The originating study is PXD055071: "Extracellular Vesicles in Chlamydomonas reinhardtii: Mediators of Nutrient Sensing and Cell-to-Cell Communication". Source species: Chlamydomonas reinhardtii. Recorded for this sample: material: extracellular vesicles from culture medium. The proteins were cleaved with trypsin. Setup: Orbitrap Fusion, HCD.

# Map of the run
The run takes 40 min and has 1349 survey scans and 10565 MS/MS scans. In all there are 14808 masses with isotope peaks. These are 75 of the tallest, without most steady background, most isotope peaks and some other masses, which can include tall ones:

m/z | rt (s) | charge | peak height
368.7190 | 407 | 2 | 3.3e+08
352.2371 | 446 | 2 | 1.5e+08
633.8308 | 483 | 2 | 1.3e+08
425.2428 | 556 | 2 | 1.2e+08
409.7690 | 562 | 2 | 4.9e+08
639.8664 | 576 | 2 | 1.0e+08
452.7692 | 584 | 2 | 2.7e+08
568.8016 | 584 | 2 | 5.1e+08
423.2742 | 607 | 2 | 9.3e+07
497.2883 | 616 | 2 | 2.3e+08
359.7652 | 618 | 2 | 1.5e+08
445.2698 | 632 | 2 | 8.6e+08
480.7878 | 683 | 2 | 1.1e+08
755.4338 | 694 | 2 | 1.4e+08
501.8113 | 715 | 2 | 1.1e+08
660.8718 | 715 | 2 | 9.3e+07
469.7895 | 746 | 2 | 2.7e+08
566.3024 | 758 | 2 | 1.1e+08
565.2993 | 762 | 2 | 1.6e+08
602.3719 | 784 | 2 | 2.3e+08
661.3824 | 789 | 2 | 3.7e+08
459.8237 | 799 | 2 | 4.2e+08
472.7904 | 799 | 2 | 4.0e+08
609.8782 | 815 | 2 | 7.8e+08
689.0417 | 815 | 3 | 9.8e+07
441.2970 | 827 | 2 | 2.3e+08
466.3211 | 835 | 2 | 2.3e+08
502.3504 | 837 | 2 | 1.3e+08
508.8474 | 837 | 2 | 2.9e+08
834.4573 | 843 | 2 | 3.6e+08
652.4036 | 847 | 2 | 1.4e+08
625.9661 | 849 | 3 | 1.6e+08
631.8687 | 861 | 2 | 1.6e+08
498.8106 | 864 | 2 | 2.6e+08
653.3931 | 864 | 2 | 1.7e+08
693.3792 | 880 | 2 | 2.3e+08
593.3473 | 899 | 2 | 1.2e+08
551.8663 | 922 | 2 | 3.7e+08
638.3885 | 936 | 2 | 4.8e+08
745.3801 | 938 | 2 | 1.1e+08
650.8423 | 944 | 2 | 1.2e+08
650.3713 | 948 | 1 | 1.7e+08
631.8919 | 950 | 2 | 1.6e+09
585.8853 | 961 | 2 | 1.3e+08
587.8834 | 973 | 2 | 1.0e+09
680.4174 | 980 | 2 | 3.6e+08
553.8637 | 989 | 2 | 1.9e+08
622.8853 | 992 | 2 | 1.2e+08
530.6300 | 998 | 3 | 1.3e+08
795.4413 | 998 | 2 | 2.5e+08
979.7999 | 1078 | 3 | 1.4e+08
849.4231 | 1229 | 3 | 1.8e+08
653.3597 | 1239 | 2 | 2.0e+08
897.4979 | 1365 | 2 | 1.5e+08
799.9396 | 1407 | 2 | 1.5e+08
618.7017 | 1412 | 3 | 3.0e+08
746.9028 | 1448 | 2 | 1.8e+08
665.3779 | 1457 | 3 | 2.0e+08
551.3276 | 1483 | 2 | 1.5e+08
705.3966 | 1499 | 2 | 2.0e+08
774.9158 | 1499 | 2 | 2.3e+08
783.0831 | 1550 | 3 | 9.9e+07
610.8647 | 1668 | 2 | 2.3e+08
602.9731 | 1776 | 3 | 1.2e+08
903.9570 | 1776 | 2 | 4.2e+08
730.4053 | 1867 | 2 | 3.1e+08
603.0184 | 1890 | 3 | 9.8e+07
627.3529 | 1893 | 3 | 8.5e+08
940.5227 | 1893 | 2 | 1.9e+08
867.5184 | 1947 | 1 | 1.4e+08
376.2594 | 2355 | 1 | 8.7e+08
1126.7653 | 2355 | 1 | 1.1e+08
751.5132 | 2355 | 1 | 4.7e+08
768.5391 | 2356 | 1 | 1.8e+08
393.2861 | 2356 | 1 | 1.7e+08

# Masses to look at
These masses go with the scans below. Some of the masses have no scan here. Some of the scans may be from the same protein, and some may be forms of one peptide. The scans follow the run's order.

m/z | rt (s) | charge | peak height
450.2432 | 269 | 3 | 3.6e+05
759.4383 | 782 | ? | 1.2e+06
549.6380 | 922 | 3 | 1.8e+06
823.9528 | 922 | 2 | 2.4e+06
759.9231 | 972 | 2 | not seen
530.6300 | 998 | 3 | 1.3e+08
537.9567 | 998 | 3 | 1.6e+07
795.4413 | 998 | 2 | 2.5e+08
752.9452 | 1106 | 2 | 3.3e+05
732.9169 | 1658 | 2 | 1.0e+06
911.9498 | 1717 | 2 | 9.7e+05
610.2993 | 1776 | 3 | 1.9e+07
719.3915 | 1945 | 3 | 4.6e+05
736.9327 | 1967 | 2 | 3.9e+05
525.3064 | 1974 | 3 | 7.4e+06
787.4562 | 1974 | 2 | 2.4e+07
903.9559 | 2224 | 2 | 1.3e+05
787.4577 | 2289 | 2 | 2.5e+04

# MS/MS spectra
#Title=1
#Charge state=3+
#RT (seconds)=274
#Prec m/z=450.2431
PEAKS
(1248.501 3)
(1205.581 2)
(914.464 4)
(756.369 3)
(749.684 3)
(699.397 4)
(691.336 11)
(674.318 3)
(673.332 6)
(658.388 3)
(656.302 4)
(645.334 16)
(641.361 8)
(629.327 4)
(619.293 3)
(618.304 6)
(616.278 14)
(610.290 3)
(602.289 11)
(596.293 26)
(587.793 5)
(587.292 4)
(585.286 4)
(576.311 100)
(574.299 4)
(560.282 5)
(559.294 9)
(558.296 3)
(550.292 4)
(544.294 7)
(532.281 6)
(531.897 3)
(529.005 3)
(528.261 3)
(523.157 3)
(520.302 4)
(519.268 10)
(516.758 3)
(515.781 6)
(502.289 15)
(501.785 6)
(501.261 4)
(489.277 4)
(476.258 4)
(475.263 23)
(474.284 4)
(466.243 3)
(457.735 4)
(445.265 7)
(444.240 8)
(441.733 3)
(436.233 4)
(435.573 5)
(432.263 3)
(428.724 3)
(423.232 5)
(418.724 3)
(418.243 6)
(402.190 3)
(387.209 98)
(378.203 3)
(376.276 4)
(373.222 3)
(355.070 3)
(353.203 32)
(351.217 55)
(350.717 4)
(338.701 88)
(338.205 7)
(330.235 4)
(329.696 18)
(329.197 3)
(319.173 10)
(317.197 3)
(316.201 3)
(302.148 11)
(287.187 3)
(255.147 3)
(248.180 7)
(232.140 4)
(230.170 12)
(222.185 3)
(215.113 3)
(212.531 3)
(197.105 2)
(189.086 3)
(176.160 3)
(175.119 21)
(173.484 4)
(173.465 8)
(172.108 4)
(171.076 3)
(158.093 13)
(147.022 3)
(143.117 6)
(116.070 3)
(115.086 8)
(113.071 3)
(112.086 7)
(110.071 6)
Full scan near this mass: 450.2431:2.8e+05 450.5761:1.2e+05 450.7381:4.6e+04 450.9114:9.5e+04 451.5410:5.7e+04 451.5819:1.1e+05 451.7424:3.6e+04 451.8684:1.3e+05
Fragment matches:
m/z 175.119: y1 +R
m/z 232.140: y2 +G
m/z 319.173: y3 +S
m/z 418.243: y4 +V
m/z 475.263: y5 +G
m/z 576.311: y6 +T
m/z 691.336: y7 +N[Deamidated]
m/z 287.187: b1 +[TMT6plex]-G
m/z 445.265: b3 +TG
m/z 502.289: b4 +G
m/z 658.388: b5 +R
m/z 329.696: b5^2+
m/z 387.209: b6^2+ +N[Deamidated]
m/z 466.243: b8^2+ +TG
m/z 515.781: b9^2+ +V
m/z 559.294: b10^2+ +S
m/z 158.093: y1-NH3
m/z 215.113: y2-NH3
m/z 302.148: y3-NH3
m/z 558.296: y6-H2O
m/z 673.332: y7-H2O
m/z 674.318: y7-NH3
m/z 641.361: b5-NH3
m/z 378.203: b6-H2O^2+
m/z 428.724: b7-H2O^2+
m/z 914.464: b8-NH3
m/z 457.735: b8-NH3^2+
m/z 550.292: b10-H2O^2+
m/z 444.240: parent-H2O^3+
m/z 112.086: immonium R-NH3
m/z 230.170: intact tag
Rank 1: [TMT6plex]-GTGGRN[Deamidated]TGVSGR (0.99)
From: Cell wall glycoprotein GP2 (gp2, A1KR25)

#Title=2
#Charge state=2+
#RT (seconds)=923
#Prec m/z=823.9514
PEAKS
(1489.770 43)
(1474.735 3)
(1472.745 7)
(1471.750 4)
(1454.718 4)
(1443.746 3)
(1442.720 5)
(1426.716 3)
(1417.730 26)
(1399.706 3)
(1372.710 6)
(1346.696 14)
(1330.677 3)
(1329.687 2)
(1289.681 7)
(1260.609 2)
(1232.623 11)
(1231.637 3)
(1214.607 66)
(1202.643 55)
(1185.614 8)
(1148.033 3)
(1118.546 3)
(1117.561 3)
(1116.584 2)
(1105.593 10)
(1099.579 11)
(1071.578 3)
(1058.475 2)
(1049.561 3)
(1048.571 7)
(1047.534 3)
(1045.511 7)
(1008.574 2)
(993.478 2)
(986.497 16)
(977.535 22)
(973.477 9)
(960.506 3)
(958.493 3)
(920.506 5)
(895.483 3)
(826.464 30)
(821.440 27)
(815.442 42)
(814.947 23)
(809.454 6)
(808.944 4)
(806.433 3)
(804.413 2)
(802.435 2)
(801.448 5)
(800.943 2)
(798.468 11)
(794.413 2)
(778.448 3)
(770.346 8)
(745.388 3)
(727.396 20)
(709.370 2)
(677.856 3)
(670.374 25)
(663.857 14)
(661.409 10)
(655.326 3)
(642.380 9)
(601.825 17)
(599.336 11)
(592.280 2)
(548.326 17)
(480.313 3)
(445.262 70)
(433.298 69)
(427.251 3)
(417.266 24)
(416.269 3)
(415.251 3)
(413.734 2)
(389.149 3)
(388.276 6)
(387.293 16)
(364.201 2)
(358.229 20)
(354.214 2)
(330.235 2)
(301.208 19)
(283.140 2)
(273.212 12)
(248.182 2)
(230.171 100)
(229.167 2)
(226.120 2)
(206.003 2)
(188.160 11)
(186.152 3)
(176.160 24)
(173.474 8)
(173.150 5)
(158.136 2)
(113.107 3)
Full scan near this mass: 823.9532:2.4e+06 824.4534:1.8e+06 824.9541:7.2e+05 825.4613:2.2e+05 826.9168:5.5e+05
Fragment matches:
m/z 548.326: y2 +D[Carbamidomethyl]K[TMT6plex]
m/z 661.409: y3 +I
m/z 821.440: y4 +C[Carbamidomethyl]
m/z 920.506: y5 +V
m/z 977.535: y6 +G
m/z 1048.571: y7 +A
m/z 1105.593: y8 +G
m/z 1202.643: y9 +P
m/z 601.825: y9^2+
m/z 1289.681: y10 +S
m/z 1346.696: y11 +G
m/z 301.208: b1 +[TMT6plex]-A
m/z 358.229: b2 +G
m/z 445.262: b3 +S
m/z 599.336: b5 +PG
m/z 670.374: b6 +A
m/z 727.396: b7 +G
m/z 826.464: b8 +V
m/z 986.497: b9 +C[Carbamidomethyl]
m/z 1099.579: b10 +I
m/z 804.413: y4-NH3
m/z 960.506: y6-NH3
m/z 1185.614: y9-NH3
m/z 427.251: b3-H2O
m/z 273.212: a1
m/z 330.235: a2
m/z 417.266: a3
m/z 642.380: a6
m/z 798.468: a8
m/z 1071.578: a10
m/z 814.947: parent-H2O^2+
m/z 815.442: parent-NH3^2+
m/z 226.120: PGA internal
m/z 283.140: PGAG internal
m/z 230.171: intact tag
Rank 1: [TMT6plex]-AGSPGAGVC[Carbamidomethyl]ID[Carbamidomethyl]K[TMT6plex] (0.90)
From: Cell wall glycoprotein GP2 (gp2, A1KR25)

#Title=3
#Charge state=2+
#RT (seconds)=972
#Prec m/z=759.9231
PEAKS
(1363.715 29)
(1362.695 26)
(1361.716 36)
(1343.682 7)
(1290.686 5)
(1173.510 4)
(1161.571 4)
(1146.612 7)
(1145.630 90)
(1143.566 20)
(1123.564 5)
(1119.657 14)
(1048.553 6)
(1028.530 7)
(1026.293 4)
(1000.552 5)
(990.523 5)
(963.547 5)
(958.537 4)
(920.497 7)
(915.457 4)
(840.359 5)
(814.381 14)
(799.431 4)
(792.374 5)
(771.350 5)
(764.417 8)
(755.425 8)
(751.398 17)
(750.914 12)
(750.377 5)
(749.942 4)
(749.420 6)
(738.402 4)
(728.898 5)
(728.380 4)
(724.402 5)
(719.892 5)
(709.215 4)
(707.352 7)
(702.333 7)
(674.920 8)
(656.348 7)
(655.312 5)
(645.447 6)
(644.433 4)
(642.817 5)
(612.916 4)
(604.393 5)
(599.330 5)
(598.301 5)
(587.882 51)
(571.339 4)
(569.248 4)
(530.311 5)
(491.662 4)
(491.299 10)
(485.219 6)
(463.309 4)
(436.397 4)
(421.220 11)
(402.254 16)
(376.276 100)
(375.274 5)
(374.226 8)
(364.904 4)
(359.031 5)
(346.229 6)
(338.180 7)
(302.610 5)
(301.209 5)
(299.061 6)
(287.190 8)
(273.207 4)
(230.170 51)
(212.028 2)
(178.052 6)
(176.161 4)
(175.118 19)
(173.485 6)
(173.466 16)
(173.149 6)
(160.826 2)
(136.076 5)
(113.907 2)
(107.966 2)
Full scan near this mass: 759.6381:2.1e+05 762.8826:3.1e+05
Fragment matches:
m/z 376.276: y1 +K[TMT6plex]
m/z 491.299: y2 +D
m/z 604.393: y3 +I
m/z 764.417: y4 +C[Carbamidomethyl]
m/z 920.497: y6 +GV
m/z 1048.553: y8 +GA
m/z 1145.630: y9 +P
m/z 287.190: b1 +[TMT6plex]-G
m/z 374.226: b2 +S
m/z 599.330: b5 +PGA
m/z 656.348: b6 +G
m/z 755.425: b7 +V
m/z 915.457: b8 +C[Carbamidomethyl]
m/z 1028.530: b9 +I
m/z 1143.566: b10 +D
m/z 346.229: a2
m/z 571.339: a5
m/z 750.914: parent-H2O^2+
m/z 751.398: parent-NH3^2+
m/z 230.170: intact tag
Rank 1: [TMT6plex]-GSPGAGVC[Carbamidomethyl]IDK[TMT6plex] (0.99)
From: Cell wall glycoprotein GP2 (gp2, A1KR25)

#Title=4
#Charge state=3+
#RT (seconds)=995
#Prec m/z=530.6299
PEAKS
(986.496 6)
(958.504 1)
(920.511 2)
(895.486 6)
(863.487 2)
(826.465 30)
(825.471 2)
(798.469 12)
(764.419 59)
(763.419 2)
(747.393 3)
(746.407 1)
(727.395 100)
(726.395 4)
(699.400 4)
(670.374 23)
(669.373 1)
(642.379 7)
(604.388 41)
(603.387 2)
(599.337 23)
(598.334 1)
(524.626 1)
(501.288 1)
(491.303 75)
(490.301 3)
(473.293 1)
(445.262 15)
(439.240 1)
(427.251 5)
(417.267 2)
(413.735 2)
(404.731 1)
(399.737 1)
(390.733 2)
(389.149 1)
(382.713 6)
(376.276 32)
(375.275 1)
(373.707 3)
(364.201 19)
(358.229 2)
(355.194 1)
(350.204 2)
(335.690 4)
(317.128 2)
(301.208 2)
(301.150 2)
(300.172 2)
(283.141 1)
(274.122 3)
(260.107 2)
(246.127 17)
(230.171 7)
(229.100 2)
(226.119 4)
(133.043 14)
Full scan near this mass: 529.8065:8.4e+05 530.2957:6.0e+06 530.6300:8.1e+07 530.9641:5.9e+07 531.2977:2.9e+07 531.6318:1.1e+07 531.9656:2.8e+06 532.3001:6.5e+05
Against scan 2, this peptide measures about 57.02 Da lighter. The peaks in common include scan 2's b1, b2, b3, b5, b6, b7, b8 and b9. Shifted by that mass: scan 2's y2 to 491.303, y3 to 604.388, y4 to 764.419, y5 to 863.487, y6 to 920.511.
Fragment matches:
m/z 376.276: y1 +K[TMT6plex]
m/z 491.303: y2 +D
m/z 604.388: y3 +I
m/z 764.419: y4 +C[Carbamidomethyl]
m/z 382.713: y4^2+
m/z 863.487: y5 +V
m/z 920.511: y6 +G
m/z 301.208: b1 +[TMT6plex]-A
m/z 358.229: b2 +G
m/z 445.262: b3 +S
m/z 599.337: b5 +PG
m/z 670.374: b6 +A
m/z 727.395: b7 +G
m/z 826.465: b8 +V
m/z 986.496: b9 +C[Carbamidomethyl]
m/z 473.293: y2-H2O
m/z 746.407: y4-H2O
m/z 747.393: y4-NH3
m/z 373.707: y4-H2O^2+
m/z 427.251: b3-H2O
m/z 417.267: a3
m/z 642.379: a6
m/z 699.400: a7
m/z 798.469: a8
m/z 958.504: a9
m/z 524.626: parent-H2O^3+
m/z 226.119: PGA internal
m/z 246.127: C[Carbamidomethyl]I-CO internal
m/z 260.107: VC[Carbamidomethyl] internal
m/z 274.122: C[Carbamidomethyl]I internal
m/z 283.141: PGAG internal
m/z 317.128: GVC[Carbamidomethyl] internal
m/z 389.149: C[Carbamidomethyl]ID internal
m/z 133.043: immonium C(cam)
m/z 230.171: intact tag
Rank 1: [TMT6plex]-AGSPGAGVC[Carbamidomethyl]IDK[TMT6plex] (0.99)
From: Cell wall glycoprotein GP2 (gp2, A1KR25)

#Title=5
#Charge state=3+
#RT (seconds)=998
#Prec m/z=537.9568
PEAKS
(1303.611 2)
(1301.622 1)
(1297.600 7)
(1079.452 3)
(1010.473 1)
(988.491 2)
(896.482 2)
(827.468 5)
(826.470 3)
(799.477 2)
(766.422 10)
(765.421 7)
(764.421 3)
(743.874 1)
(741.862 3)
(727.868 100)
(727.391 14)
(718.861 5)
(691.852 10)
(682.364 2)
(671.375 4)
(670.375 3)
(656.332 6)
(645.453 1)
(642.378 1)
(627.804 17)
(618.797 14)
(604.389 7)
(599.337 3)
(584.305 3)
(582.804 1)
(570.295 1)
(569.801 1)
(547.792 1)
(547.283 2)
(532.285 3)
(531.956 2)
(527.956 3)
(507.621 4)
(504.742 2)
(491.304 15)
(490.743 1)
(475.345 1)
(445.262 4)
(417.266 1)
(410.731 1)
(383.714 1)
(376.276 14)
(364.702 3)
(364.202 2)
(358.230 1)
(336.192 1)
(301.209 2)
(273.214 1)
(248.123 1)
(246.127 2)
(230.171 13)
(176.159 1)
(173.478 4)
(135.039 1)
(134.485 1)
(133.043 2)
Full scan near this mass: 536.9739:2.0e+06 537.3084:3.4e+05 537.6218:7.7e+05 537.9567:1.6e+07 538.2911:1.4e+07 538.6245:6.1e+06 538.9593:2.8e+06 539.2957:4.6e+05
Fragment matches: no ion series assigned
Rank 1: unidentified

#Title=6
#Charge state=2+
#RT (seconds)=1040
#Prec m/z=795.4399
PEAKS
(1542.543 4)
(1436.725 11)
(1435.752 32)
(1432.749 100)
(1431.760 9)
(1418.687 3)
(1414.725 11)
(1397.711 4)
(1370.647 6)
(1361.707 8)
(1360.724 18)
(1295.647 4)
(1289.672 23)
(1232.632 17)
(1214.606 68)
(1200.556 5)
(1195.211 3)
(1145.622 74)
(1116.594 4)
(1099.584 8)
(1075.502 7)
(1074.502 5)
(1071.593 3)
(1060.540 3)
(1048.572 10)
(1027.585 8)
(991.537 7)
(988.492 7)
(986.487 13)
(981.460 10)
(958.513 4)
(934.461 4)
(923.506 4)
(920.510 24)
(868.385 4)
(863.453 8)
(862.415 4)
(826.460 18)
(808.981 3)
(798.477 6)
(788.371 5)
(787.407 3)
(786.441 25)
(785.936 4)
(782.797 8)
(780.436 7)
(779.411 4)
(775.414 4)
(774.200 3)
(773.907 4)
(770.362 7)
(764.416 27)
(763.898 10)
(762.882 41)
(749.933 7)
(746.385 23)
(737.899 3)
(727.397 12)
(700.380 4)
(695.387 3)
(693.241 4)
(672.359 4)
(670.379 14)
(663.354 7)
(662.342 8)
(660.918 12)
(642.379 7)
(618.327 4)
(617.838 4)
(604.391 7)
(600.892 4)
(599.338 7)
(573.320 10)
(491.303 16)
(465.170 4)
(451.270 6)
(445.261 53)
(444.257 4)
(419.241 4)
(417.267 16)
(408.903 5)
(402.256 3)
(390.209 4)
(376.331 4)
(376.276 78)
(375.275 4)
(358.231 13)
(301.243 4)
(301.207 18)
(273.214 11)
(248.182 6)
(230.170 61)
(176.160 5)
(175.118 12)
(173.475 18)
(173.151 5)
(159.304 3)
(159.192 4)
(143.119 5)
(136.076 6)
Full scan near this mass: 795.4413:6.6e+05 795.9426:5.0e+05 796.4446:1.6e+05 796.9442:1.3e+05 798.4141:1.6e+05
The same neutral mass as scan 4, at another charge. Recurring here: scan 4's b7, b8, b9, y1, y2, y3, y4 and y6.
Fragment matches:
m/z 376.276: y1 +K[TMT6plex]
m/z 491.303: y2 +D
m/z 604.391: y3 +I
m/z 764.416: y4 +C[Carbamidomethyl]
m/z 920.510: y6 +GV
m/z 991.537: y7 +A
m/z 1048.572: y8 +G
m/z 1145.622: y9 +P
m/z 573.320: y9^2+
m/z 1232.632: y10 +S
m/z 1289.672: y11 +G
m/z 301.207: b1 +[TMT6plex]-A
m/z 358.231: b2 +G
m/z 445.261: b3 +S
m/z 599.338: b5 +PG
m/z 670.379: b6 +A
m/z 727.397: b7 +G
m/z 826.460: b8 +V
m/z 986.487: b9 +C[Carbamidomethyl]
m/z 1099.584: b10 +I
m/z 1214.606: b11 +D
m/z 273.214: a1
m/z 417.267: a3
m/z 642.379: a6
m/z 786.441: parent-H2O^2+
m/z 230.170: intact tag
Rank 1: [TMT6plex]-AGSPGAGVC[Carbamidomethyl]IDK[TMT6plex] (0.99)
From: Cell wall glycoprotein GP2 (gp2, A1KR25)

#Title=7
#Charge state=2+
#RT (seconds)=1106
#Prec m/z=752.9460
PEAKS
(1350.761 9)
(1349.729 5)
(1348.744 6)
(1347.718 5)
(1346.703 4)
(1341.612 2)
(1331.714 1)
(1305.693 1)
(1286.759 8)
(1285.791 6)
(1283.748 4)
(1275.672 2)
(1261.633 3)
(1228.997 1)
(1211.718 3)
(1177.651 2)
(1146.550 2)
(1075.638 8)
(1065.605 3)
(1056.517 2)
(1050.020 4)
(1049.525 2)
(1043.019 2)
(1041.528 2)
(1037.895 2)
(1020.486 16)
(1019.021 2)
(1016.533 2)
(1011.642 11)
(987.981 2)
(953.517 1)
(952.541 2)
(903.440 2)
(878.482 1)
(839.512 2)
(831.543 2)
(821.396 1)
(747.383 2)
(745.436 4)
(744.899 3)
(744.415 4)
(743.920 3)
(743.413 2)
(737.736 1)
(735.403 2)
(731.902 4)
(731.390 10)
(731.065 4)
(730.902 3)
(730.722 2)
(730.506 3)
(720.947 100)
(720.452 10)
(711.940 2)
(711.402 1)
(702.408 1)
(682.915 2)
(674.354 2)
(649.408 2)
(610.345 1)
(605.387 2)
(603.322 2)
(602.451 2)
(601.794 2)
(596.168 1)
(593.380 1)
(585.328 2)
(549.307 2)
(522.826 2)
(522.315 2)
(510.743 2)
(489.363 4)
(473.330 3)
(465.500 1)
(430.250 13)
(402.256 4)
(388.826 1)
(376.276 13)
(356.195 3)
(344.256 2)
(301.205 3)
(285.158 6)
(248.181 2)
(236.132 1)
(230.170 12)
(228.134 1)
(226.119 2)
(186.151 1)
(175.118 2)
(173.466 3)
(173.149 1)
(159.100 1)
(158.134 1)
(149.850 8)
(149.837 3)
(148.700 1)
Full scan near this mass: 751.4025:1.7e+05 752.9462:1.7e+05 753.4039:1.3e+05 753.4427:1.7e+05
Fragment matches:
m/z 376.276: y1 +K[TMT6plex]
m/z 489.363: y2 +I
m/z 602.451: y3 +L
m/z 730.506: y4 +Q
m/z 831.543: y5 +T
m/z 1075.638: y7 +PM[Oxidation]
m/z 301.205: b1 +[TMT6plex]-A
m/z 430.250: b2 +E
m/z 903.440: b6
m/z 1016.533: b7 +L
m/z 1011.642: y7-CH4SO
m/z 402.256: a2
m/z 720.947: parent-CH4SO^2+
m/z 230.170: intact tag
Rank 1: [TMT6plex]-AEPM[Oxidation]TQLIK[TMT6plex] (0.90)
From: Ion transport domain-containing protein (CHLRE_16g655950v5, A0A2K3CT75)

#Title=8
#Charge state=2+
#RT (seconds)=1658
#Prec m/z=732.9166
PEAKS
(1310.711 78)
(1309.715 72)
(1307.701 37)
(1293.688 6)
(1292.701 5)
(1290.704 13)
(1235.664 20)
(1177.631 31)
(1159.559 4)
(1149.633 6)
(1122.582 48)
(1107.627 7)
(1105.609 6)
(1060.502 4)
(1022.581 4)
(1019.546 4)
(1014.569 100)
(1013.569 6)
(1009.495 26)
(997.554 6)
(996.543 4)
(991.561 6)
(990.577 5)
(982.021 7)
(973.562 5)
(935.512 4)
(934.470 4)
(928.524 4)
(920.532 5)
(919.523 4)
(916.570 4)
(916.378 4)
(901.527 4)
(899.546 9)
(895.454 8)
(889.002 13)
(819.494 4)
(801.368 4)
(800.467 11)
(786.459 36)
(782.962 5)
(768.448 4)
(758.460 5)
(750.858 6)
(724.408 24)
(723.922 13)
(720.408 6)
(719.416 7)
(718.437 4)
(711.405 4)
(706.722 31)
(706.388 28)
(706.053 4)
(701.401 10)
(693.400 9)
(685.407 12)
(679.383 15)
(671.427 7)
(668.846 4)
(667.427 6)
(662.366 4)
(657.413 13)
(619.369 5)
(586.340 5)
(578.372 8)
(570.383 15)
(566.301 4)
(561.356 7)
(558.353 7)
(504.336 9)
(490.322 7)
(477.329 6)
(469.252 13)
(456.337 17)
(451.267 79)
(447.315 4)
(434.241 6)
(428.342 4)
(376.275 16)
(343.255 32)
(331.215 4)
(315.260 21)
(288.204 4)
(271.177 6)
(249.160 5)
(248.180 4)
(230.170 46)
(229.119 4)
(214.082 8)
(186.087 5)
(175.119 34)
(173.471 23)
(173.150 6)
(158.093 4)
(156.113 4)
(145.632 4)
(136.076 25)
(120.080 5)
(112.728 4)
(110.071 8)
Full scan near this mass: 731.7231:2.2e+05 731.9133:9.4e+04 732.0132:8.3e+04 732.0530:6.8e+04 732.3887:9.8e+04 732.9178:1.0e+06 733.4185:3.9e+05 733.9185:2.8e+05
Fragment matches:
m/z 175.119: y1 +R
m/z 288.204: y2 +I
m/z 451.267: y3 +Y
m/z 566.301: y4 +D
m/z 679.383: y5 +L
m/z 895.454: y7 +SE
m/z 1009.495: y8 +N
m/z 1122.582: y9 +I
m/z 343.255: b1 +[TMT6plex]-L
m/z 456.337: b2 +I
m/z 570.383: b3 +N
m/z 657.413: b4 +S
m/z 786.459: b5 +E
m/z 899.546: b6 +L
m/z 1014.569: b7 +D
m/z 1177.631: b8 +Y
m/z 1290.704: b9 +I
m/z 158.093: y1-NH3
m/z 271.177: y2-NH3
m/z 434.241: y3-NH3
m/z 768.448: b5-H2O
m/z 315.260: a1
m/z 428.342: a2
m/z 758.460: a5
m/z 1149.633: a8
m/z 724.408: parent-NH3^2+
m/z 229.119: LD internal
m/z 136.076: immonium Y
m/z 230.170: intact tag
Rank 1: [TMT6plex]-LINSELDYIR (0.99)
From: Ion transport domain-containing protein (CHLRE_16g655950v5, A0A2K3CT75)

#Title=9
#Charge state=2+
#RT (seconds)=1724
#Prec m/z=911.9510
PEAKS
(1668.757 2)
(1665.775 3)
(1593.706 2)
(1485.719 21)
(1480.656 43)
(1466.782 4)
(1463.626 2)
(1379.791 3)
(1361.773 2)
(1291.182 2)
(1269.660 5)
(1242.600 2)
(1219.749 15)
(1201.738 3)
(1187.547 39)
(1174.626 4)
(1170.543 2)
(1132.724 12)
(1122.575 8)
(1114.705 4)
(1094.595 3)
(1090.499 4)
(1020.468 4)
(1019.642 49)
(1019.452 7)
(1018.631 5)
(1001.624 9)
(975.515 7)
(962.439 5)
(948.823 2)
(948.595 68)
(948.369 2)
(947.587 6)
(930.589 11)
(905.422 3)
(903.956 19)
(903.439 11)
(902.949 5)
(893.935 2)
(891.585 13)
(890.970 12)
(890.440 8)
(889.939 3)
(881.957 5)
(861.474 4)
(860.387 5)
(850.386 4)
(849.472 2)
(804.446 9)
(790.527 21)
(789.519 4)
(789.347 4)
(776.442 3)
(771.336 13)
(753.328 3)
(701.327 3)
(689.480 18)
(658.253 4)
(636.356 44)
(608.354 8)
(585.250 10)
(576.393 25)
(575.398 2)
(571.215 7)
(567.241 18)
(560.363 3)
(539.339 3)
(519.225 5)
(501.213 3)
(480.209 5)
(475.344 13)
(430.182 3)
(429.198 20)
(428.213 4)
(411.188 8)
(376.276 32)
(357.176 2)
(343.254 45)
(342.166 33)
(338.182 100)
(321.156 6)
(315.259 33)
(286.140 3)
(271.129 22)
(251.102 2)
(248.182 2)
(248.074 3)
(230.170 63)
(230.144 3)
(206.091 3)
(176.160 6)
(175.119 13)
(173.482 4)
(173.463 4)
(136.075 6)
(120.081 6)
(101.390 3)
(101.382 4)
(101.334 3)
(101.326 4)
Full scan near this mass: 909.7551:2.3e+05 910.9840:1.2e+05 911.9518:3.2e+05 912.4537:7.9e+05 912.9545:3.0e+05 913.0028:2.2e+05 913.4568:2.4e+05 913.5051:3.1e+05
Fragment matches: no ion series assigned
Rank 1: not identified

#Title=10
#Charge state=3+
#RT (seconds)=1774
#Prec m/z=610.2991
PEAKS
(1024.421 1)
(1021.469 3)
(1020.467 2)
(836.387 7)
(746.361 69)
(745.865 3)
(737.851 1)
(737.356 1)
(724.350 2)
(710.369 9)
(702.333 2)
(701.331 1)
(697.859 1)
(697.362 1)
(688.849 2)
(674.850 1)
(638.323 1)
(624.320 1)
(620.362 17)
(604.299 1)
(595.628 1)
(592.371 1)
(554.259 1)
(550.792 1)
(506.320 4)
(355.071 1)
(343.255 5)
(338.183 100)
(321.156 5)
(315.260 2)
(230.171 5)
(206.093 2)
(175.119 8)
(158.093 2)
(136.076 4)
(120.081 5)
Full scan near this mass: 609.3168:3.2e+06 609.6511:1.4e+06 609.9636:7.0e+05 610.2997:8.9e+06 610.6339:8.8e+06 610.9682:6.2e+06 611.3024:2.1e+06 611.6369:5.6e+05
Fragment matches: no ion series assigned
Rank 1: unidentified

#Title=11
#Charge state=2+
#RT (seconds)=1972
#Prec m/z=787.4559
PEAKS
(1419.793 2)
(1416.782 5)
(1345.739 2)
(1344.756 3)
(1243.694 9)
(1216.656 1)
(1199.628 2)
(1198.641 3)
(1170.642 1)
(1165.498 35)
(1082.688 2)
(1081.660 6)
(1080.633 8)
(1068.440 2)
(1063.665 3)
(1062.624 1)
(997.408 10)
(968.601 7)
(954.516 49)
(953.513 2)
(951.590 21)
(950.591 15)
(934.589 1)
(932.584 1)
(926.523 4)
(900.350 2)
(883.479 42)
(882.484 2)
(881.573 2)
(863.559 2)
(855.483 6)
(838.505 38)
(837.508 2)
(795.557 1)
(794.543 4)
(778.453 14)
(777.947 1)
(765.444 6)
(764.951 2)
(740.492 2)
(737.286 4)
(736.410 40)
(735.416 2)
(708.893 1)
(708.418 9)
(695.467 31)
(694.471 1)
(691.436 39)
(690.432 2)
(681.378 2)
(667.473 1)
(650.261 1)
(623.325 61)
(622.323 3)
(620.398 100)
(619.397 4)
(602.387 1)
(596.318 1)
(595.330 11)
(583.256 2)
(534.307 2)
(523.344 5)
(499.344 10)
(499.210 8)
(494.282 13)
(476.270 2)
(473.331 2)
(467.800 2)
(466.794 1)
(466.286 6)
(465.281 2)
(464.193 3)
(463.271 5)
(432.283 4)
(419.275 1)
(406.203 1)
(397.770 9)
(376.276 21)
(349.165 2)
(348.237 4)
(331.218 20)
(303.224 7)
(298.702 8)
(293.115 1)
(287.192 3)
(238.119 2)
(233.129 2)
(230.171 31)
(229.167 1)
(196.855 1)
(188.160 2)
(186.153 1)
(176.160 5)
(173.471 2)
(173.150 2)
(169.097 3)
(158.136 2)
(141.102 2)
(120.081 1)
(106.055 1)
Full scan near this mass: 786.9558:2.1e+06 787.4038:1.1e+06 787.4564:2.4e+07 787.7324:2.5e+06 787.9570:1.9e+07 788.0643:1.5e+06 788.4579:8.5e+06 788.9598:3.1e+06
Fragment matches:
m/z 376.276: y1 +K[TMT6plex]
m/z 523.344: y2 +F
m/z 620.398: y3 +P
m/z 691.436: y4 +A
m/z 838.505: y5 +F
m/z 951.590: y6 +I
m/z 1080.633: y7 +E
m/z 1243.694: y8 +Y
m/z 331.218: b1 +[TMT6plex]-T
m/z 494.282: b2 +Y
m/z 623.325: b3 +E
m/z 736.410: b4 +I
m/z 883.479: b5 +F
m/z 954.516: b6 +A
m/z 1198.641: b8 +PF
m/z 602.387: y3-H2O
m/z 1062.624: y7-H2O
m/z 476.270: b2-H2O
m/z 303.224: a1
m/z 466.286: a2
m/z 595.330: a3
m/z 708.418: a4
m/z 855.483: a5
m/z 926.523: a6
m/z 1170.642: a8
m/z 778.453: parent-H2O^2+
m/z 141.102: AP-CO internal
m/z 169.097: AP internal
m/z 293.115: YE internal
m/z 120.081: immonium F
m/z 230.171: intact tag
Rank 1: [TMT6plex]-TYEIFAPFK[TMT6plex] (0.99)
From: Cell wall glycoprotein GP2 (gp2, A1KR25)

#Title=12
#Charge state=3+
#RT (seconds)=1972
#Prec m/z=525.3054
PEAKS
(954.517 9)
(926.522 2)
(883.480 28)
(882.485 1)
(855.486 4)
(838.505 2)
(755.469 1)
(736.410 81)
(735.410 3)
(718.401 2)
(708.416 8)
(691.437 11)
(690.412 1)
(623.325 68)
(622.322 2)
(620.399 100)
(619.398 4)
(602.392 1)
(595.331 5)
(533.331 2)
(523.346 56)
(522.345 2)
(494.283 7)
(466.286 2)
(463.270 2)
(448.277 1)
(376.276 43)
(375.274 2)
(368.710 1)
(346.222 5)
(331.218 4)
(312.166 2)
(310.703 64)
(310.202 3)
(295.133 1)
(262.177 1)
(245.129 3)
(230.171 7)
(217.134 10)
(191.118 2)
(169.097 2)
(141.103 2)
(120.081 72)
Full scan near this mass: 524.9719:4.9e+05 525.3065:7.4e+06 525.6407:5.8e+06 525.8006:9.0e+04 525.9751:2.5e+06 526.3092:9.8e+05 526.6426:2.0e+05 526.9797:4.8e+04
Same neutral mass as scan 11, at another charge and at about the same time. Shared peaks include that scan's b4, b5, b6, y1, y2, y3, y4 and y5.
Fragment matches:
m/z 376.276: y1 +K[TMT6plex]
m/z 523.346: y2 +F
m/z 262.177: y2^2+
m/z 620.399: y3 +P
m/z 310.703: y3^2+
m/z 691.437: y4 +A
m/z 346.222: y4^2+
m/z 838.505: y5 +F
m/z 331.218: b1 +[TMT6plex]-T
m/z 494.283: b2 +Y
m/z 623.325: b3 +E
m/z 736.410: b4 +I
m/z 883.480: b5 +F
m/z 954.517: b6 +A
m/z 602.392: y3-H2O
m/z 718.401: b4-H2O
m/z 466.286: a2
m/z 595.331: a3
m/z 708.416: a4
m/z 855.486: a5
m/z 926.522: a6
m/z 141.103: AP-CO internal
m/z 169.097: AP internal
m/z 217.134: PF-CO internal
m/z 245.129: PF internal
m/z 120.081: immonium F
m/z 230.171: intact tag
Rank 1: [TMT6plex]-TYEIFAPFK[TMT6plex] (0.99)
From: Cell wall glycoprotein GP2 (gp2, A1KR25)

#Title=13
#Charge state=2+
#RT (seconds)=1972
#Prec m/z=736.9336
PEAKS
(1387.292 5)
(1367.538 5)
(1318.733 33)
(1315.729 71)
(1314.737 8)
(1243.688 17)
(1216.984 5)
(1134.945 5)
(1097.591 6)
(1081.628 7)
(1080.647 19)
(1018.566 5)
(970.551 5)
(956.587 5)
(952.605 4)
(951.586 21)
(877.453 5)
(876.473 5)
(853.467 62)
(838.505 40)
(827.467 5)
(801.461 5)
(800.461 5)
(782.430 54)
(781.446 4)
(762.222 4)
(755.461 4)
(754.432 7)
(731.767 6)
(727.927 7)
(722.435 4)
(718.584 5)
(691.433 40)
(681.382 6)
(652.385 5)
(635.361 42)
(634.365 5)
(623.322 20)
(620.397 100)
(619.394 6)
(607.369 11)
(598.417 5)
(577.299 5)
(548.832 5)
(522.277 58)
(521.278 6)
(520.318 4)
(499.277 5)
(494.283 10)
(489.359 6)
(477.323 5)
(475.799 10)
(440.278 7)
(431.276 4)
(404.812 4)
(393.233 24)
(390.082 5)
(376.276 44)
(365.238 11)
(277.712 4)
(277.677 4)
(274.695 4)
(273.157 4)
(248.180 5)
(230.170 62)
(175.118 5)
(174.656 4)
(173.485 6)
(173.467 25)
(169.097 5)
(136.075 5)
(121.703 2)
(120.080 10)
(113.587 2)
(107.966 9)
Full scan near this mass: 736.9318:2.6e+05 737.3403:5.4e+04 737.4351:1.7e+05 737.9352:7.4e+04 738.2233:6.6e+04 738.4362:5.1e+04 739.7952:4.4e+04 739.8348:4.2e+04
Against scan 12, the neutral mass is about 101.04 Da lighter. The peaks in common include scan 12's y1, y3, y4 and y5. Shifted by that mass: scan 12's b2 to 393.233 (b1 here), b3 to 522.277 (b2 here), b4 to 635.361 (b3 here), b5 to 782.430 (b4 here), b6 to 853.467 (b5 here).
Fragment matches:
m/z 376.276: y1 +K[TMT6plex]
m/z 620.397: y3 +PF
m/z 691.433: y4 +A
m/z 838.505: y5 +F
m/z 951.586: y6 +I
m/z 393.233: b1 +[TMT6plex]-Y
m/z 522.277: b2 +E
m/z 635.361: b3 +I
m/z 782.430: b4 +F
m/z 853.467: b5 +A
m/z 1097.591: b7 +PF
m/z 365.238: a1
m/z 494.283: a2
m/z 607.369: a3
m/z 754.432: a4
m/z 727.927: parent-H2O^2+
m/z 169.097: AP internal
m/z 120.080: immonium F
m/z 136.075: immonium Y
m/z 230.170: intact tag
Rank 1: [TMT6plex]-YEIFAPFK[TMT6plex] (0.99)
From: Cell wall glycoprotein GP2 (gp2, A1KR25)

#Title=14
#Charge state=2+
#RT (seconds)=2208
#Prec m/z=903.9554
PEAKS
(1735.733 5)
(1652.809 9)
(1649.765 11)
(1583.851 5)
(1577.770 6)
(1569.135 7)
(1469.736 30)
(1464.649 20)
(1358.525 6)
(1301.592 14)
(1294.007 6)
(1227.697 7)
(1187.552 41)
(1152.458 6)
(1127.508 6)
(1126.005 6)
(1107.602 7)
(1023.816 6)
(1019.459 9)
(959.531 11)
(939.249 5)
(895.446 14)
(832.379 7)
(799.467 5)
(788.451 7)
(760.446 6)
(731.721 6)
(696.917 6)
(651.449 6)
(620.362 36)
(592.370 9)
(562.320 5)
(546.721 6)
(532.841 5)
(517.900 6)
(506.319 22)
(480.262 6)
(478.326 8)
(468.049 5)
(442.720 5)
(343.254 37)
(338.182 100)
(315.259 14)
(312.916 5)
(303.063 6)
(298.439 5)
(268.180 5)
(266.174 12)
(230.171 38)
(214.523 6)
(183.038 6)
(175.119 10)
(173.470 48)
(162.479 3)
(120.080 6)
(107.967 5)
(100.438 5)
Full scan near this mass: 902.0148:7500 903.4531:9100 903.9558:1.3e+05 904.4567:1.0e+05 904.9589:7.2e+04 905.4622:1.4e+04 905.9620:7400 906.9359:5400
Fragment matches:
m/z 175.119: y1 +R
m/z 338.182: y2 +Y
m/z 1019.459: y9
m/z 1187.552: y11 +PA
m/z 1301.592: y12 +N
m/z 1464.649: y13 +Y
m/z 343.254: b1 +[TMT6plex]-L
m/z 506.319: b2 +Y
m/z 620.362: b3 +N
m/z 788.451: b5 +PA
m/z 1469.736: b12
m/z 315.259: a1
m/z 478.326: a2
m/z 592.370: a3
m/z 895.446: parent-NH3^2+
m/z 120.080: immonium F
m/z 230.171: intact tag
Rank 1: [TMT6plex]-LYNPAGGGFFTDYR (0.99)
From: Cell wall glycoprotein GP2 (gp2, A1KR25)

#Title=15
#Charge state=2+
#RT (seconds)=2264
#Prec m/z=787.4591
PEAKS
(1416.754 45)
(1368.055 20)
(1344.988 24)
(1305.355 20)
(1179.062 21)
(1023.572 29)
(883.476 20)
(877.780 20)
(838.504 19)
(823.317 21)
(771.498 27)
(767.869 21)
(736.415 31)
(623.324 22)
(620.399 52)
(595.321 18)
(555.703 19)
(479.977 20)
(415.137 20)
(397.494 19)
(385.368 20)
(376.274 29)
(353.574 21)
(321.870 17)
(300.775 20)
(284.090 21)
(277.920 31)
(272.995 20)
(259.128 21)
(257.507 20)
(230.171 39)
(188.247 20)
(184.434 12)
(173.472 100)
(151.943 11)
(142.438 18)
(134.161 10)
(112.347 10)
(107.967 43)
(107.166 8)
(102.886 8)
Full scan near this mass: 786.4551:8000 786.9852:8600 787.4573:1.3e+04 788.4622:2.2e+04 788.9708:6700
Same precursor as scan 11, but 5 min later. Shared peaks include scan 11's b3, b4, b5, y1, y3 and y5.
Fragment matches:
m/z 376.274: y1 +K[TMT6plex]
m/z 620.399: y3 +PF
m/z 838.504: y5 +FA
m/z 623.324: b3 +[TMT6plex]-TYE
m/z 736.415: b4 +I
m/z 883.476: b5 +F
m/z 595.321: a3
m/z 230.171: intact tag
Rank 1: [TMT6plex]-TYEIFAPFK[TMT6plex] (0.95)
From: Cell wall glycoprotein GP2 (gp2, A1KR25)

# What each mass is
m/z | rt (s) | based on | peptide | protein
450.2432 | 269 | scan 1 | [TMT6plex]-GTGGRN[Deamidated]TGVSGR | gp2
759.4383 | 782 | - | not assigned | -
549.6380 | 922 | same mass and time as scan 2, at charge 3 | [TMT6plex]-AGSPGAGVC[Carbamidomethyl]ID[Carbamidomethyl]K[TMT6plex] | gp2
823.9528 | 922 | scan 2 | [TMT6plex]-AGSPGAGVC[Carbamidomethyl]ID[Carbamidomethyl]K[TMT6plex] | gp2
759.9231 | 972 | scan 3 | [TMT6plex]-GSPGAGVC[Carbamidomethyl]IDK[TMT6plex] | gp2
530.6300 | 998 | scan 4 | [TMT6plex]-AGSPGAGVC[Carbamidomethyl]IDK[TMT6plex] | gp2
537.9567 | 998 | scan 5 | not assigned | -
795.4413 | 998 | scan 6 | [TMT6plex]-AGSPGAGVC[Carbamidomethyl]IDK[TMT6plex] | gp2
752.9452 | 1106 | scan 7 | [TMT6plex]-AEPM[Oxidation]TQLIK[TMT6plex] | Ion transport domain-containing protein (A0A2K3CT75)
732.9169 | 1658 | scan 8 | [TMT6plex]-LINSELDYIR | Ion transport domain-containing protein (A0A2K3CT75)
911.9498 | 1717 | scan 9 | not assigned | -
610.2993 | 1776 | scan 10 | not assigned | -
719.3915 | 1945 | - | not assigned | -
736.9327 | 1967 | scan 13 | [TMT6plex]-YEIFAPFK[TMT6plex] | gp2
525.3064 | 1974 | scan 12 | [TMT6plex]-TYEIFAPFK[TMT6plex] | gp2
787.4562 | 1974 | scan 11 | [TMT6plex]-TYEIFAPFK[TMT6plex] | gp2
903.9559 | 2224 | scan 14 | [TMT6plex]-LYNPAGGGFFTDYR | gp2
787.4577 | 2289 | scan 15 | [TMT6plex]-TYEIFAPFK[TMT6plex] | gp2

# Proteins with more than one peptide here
- Scans 1, 2, 3, 4, 6, 11, 12, 13, 14 and 15: 6 peptides of Cell wall glycoprotein GP2 (gp2, A1KR25). These scans cover residues 917-930, 1071-1091 and 1212-1223 of its 1226 residues.
- Scans 7 and 8: 2 peptides of Ion transport domain-containing protein (CHLRE_16g655950v5, A0A2K3CT75). These scans cover residues 884-892 and 1463-1472 of its 1513 residues.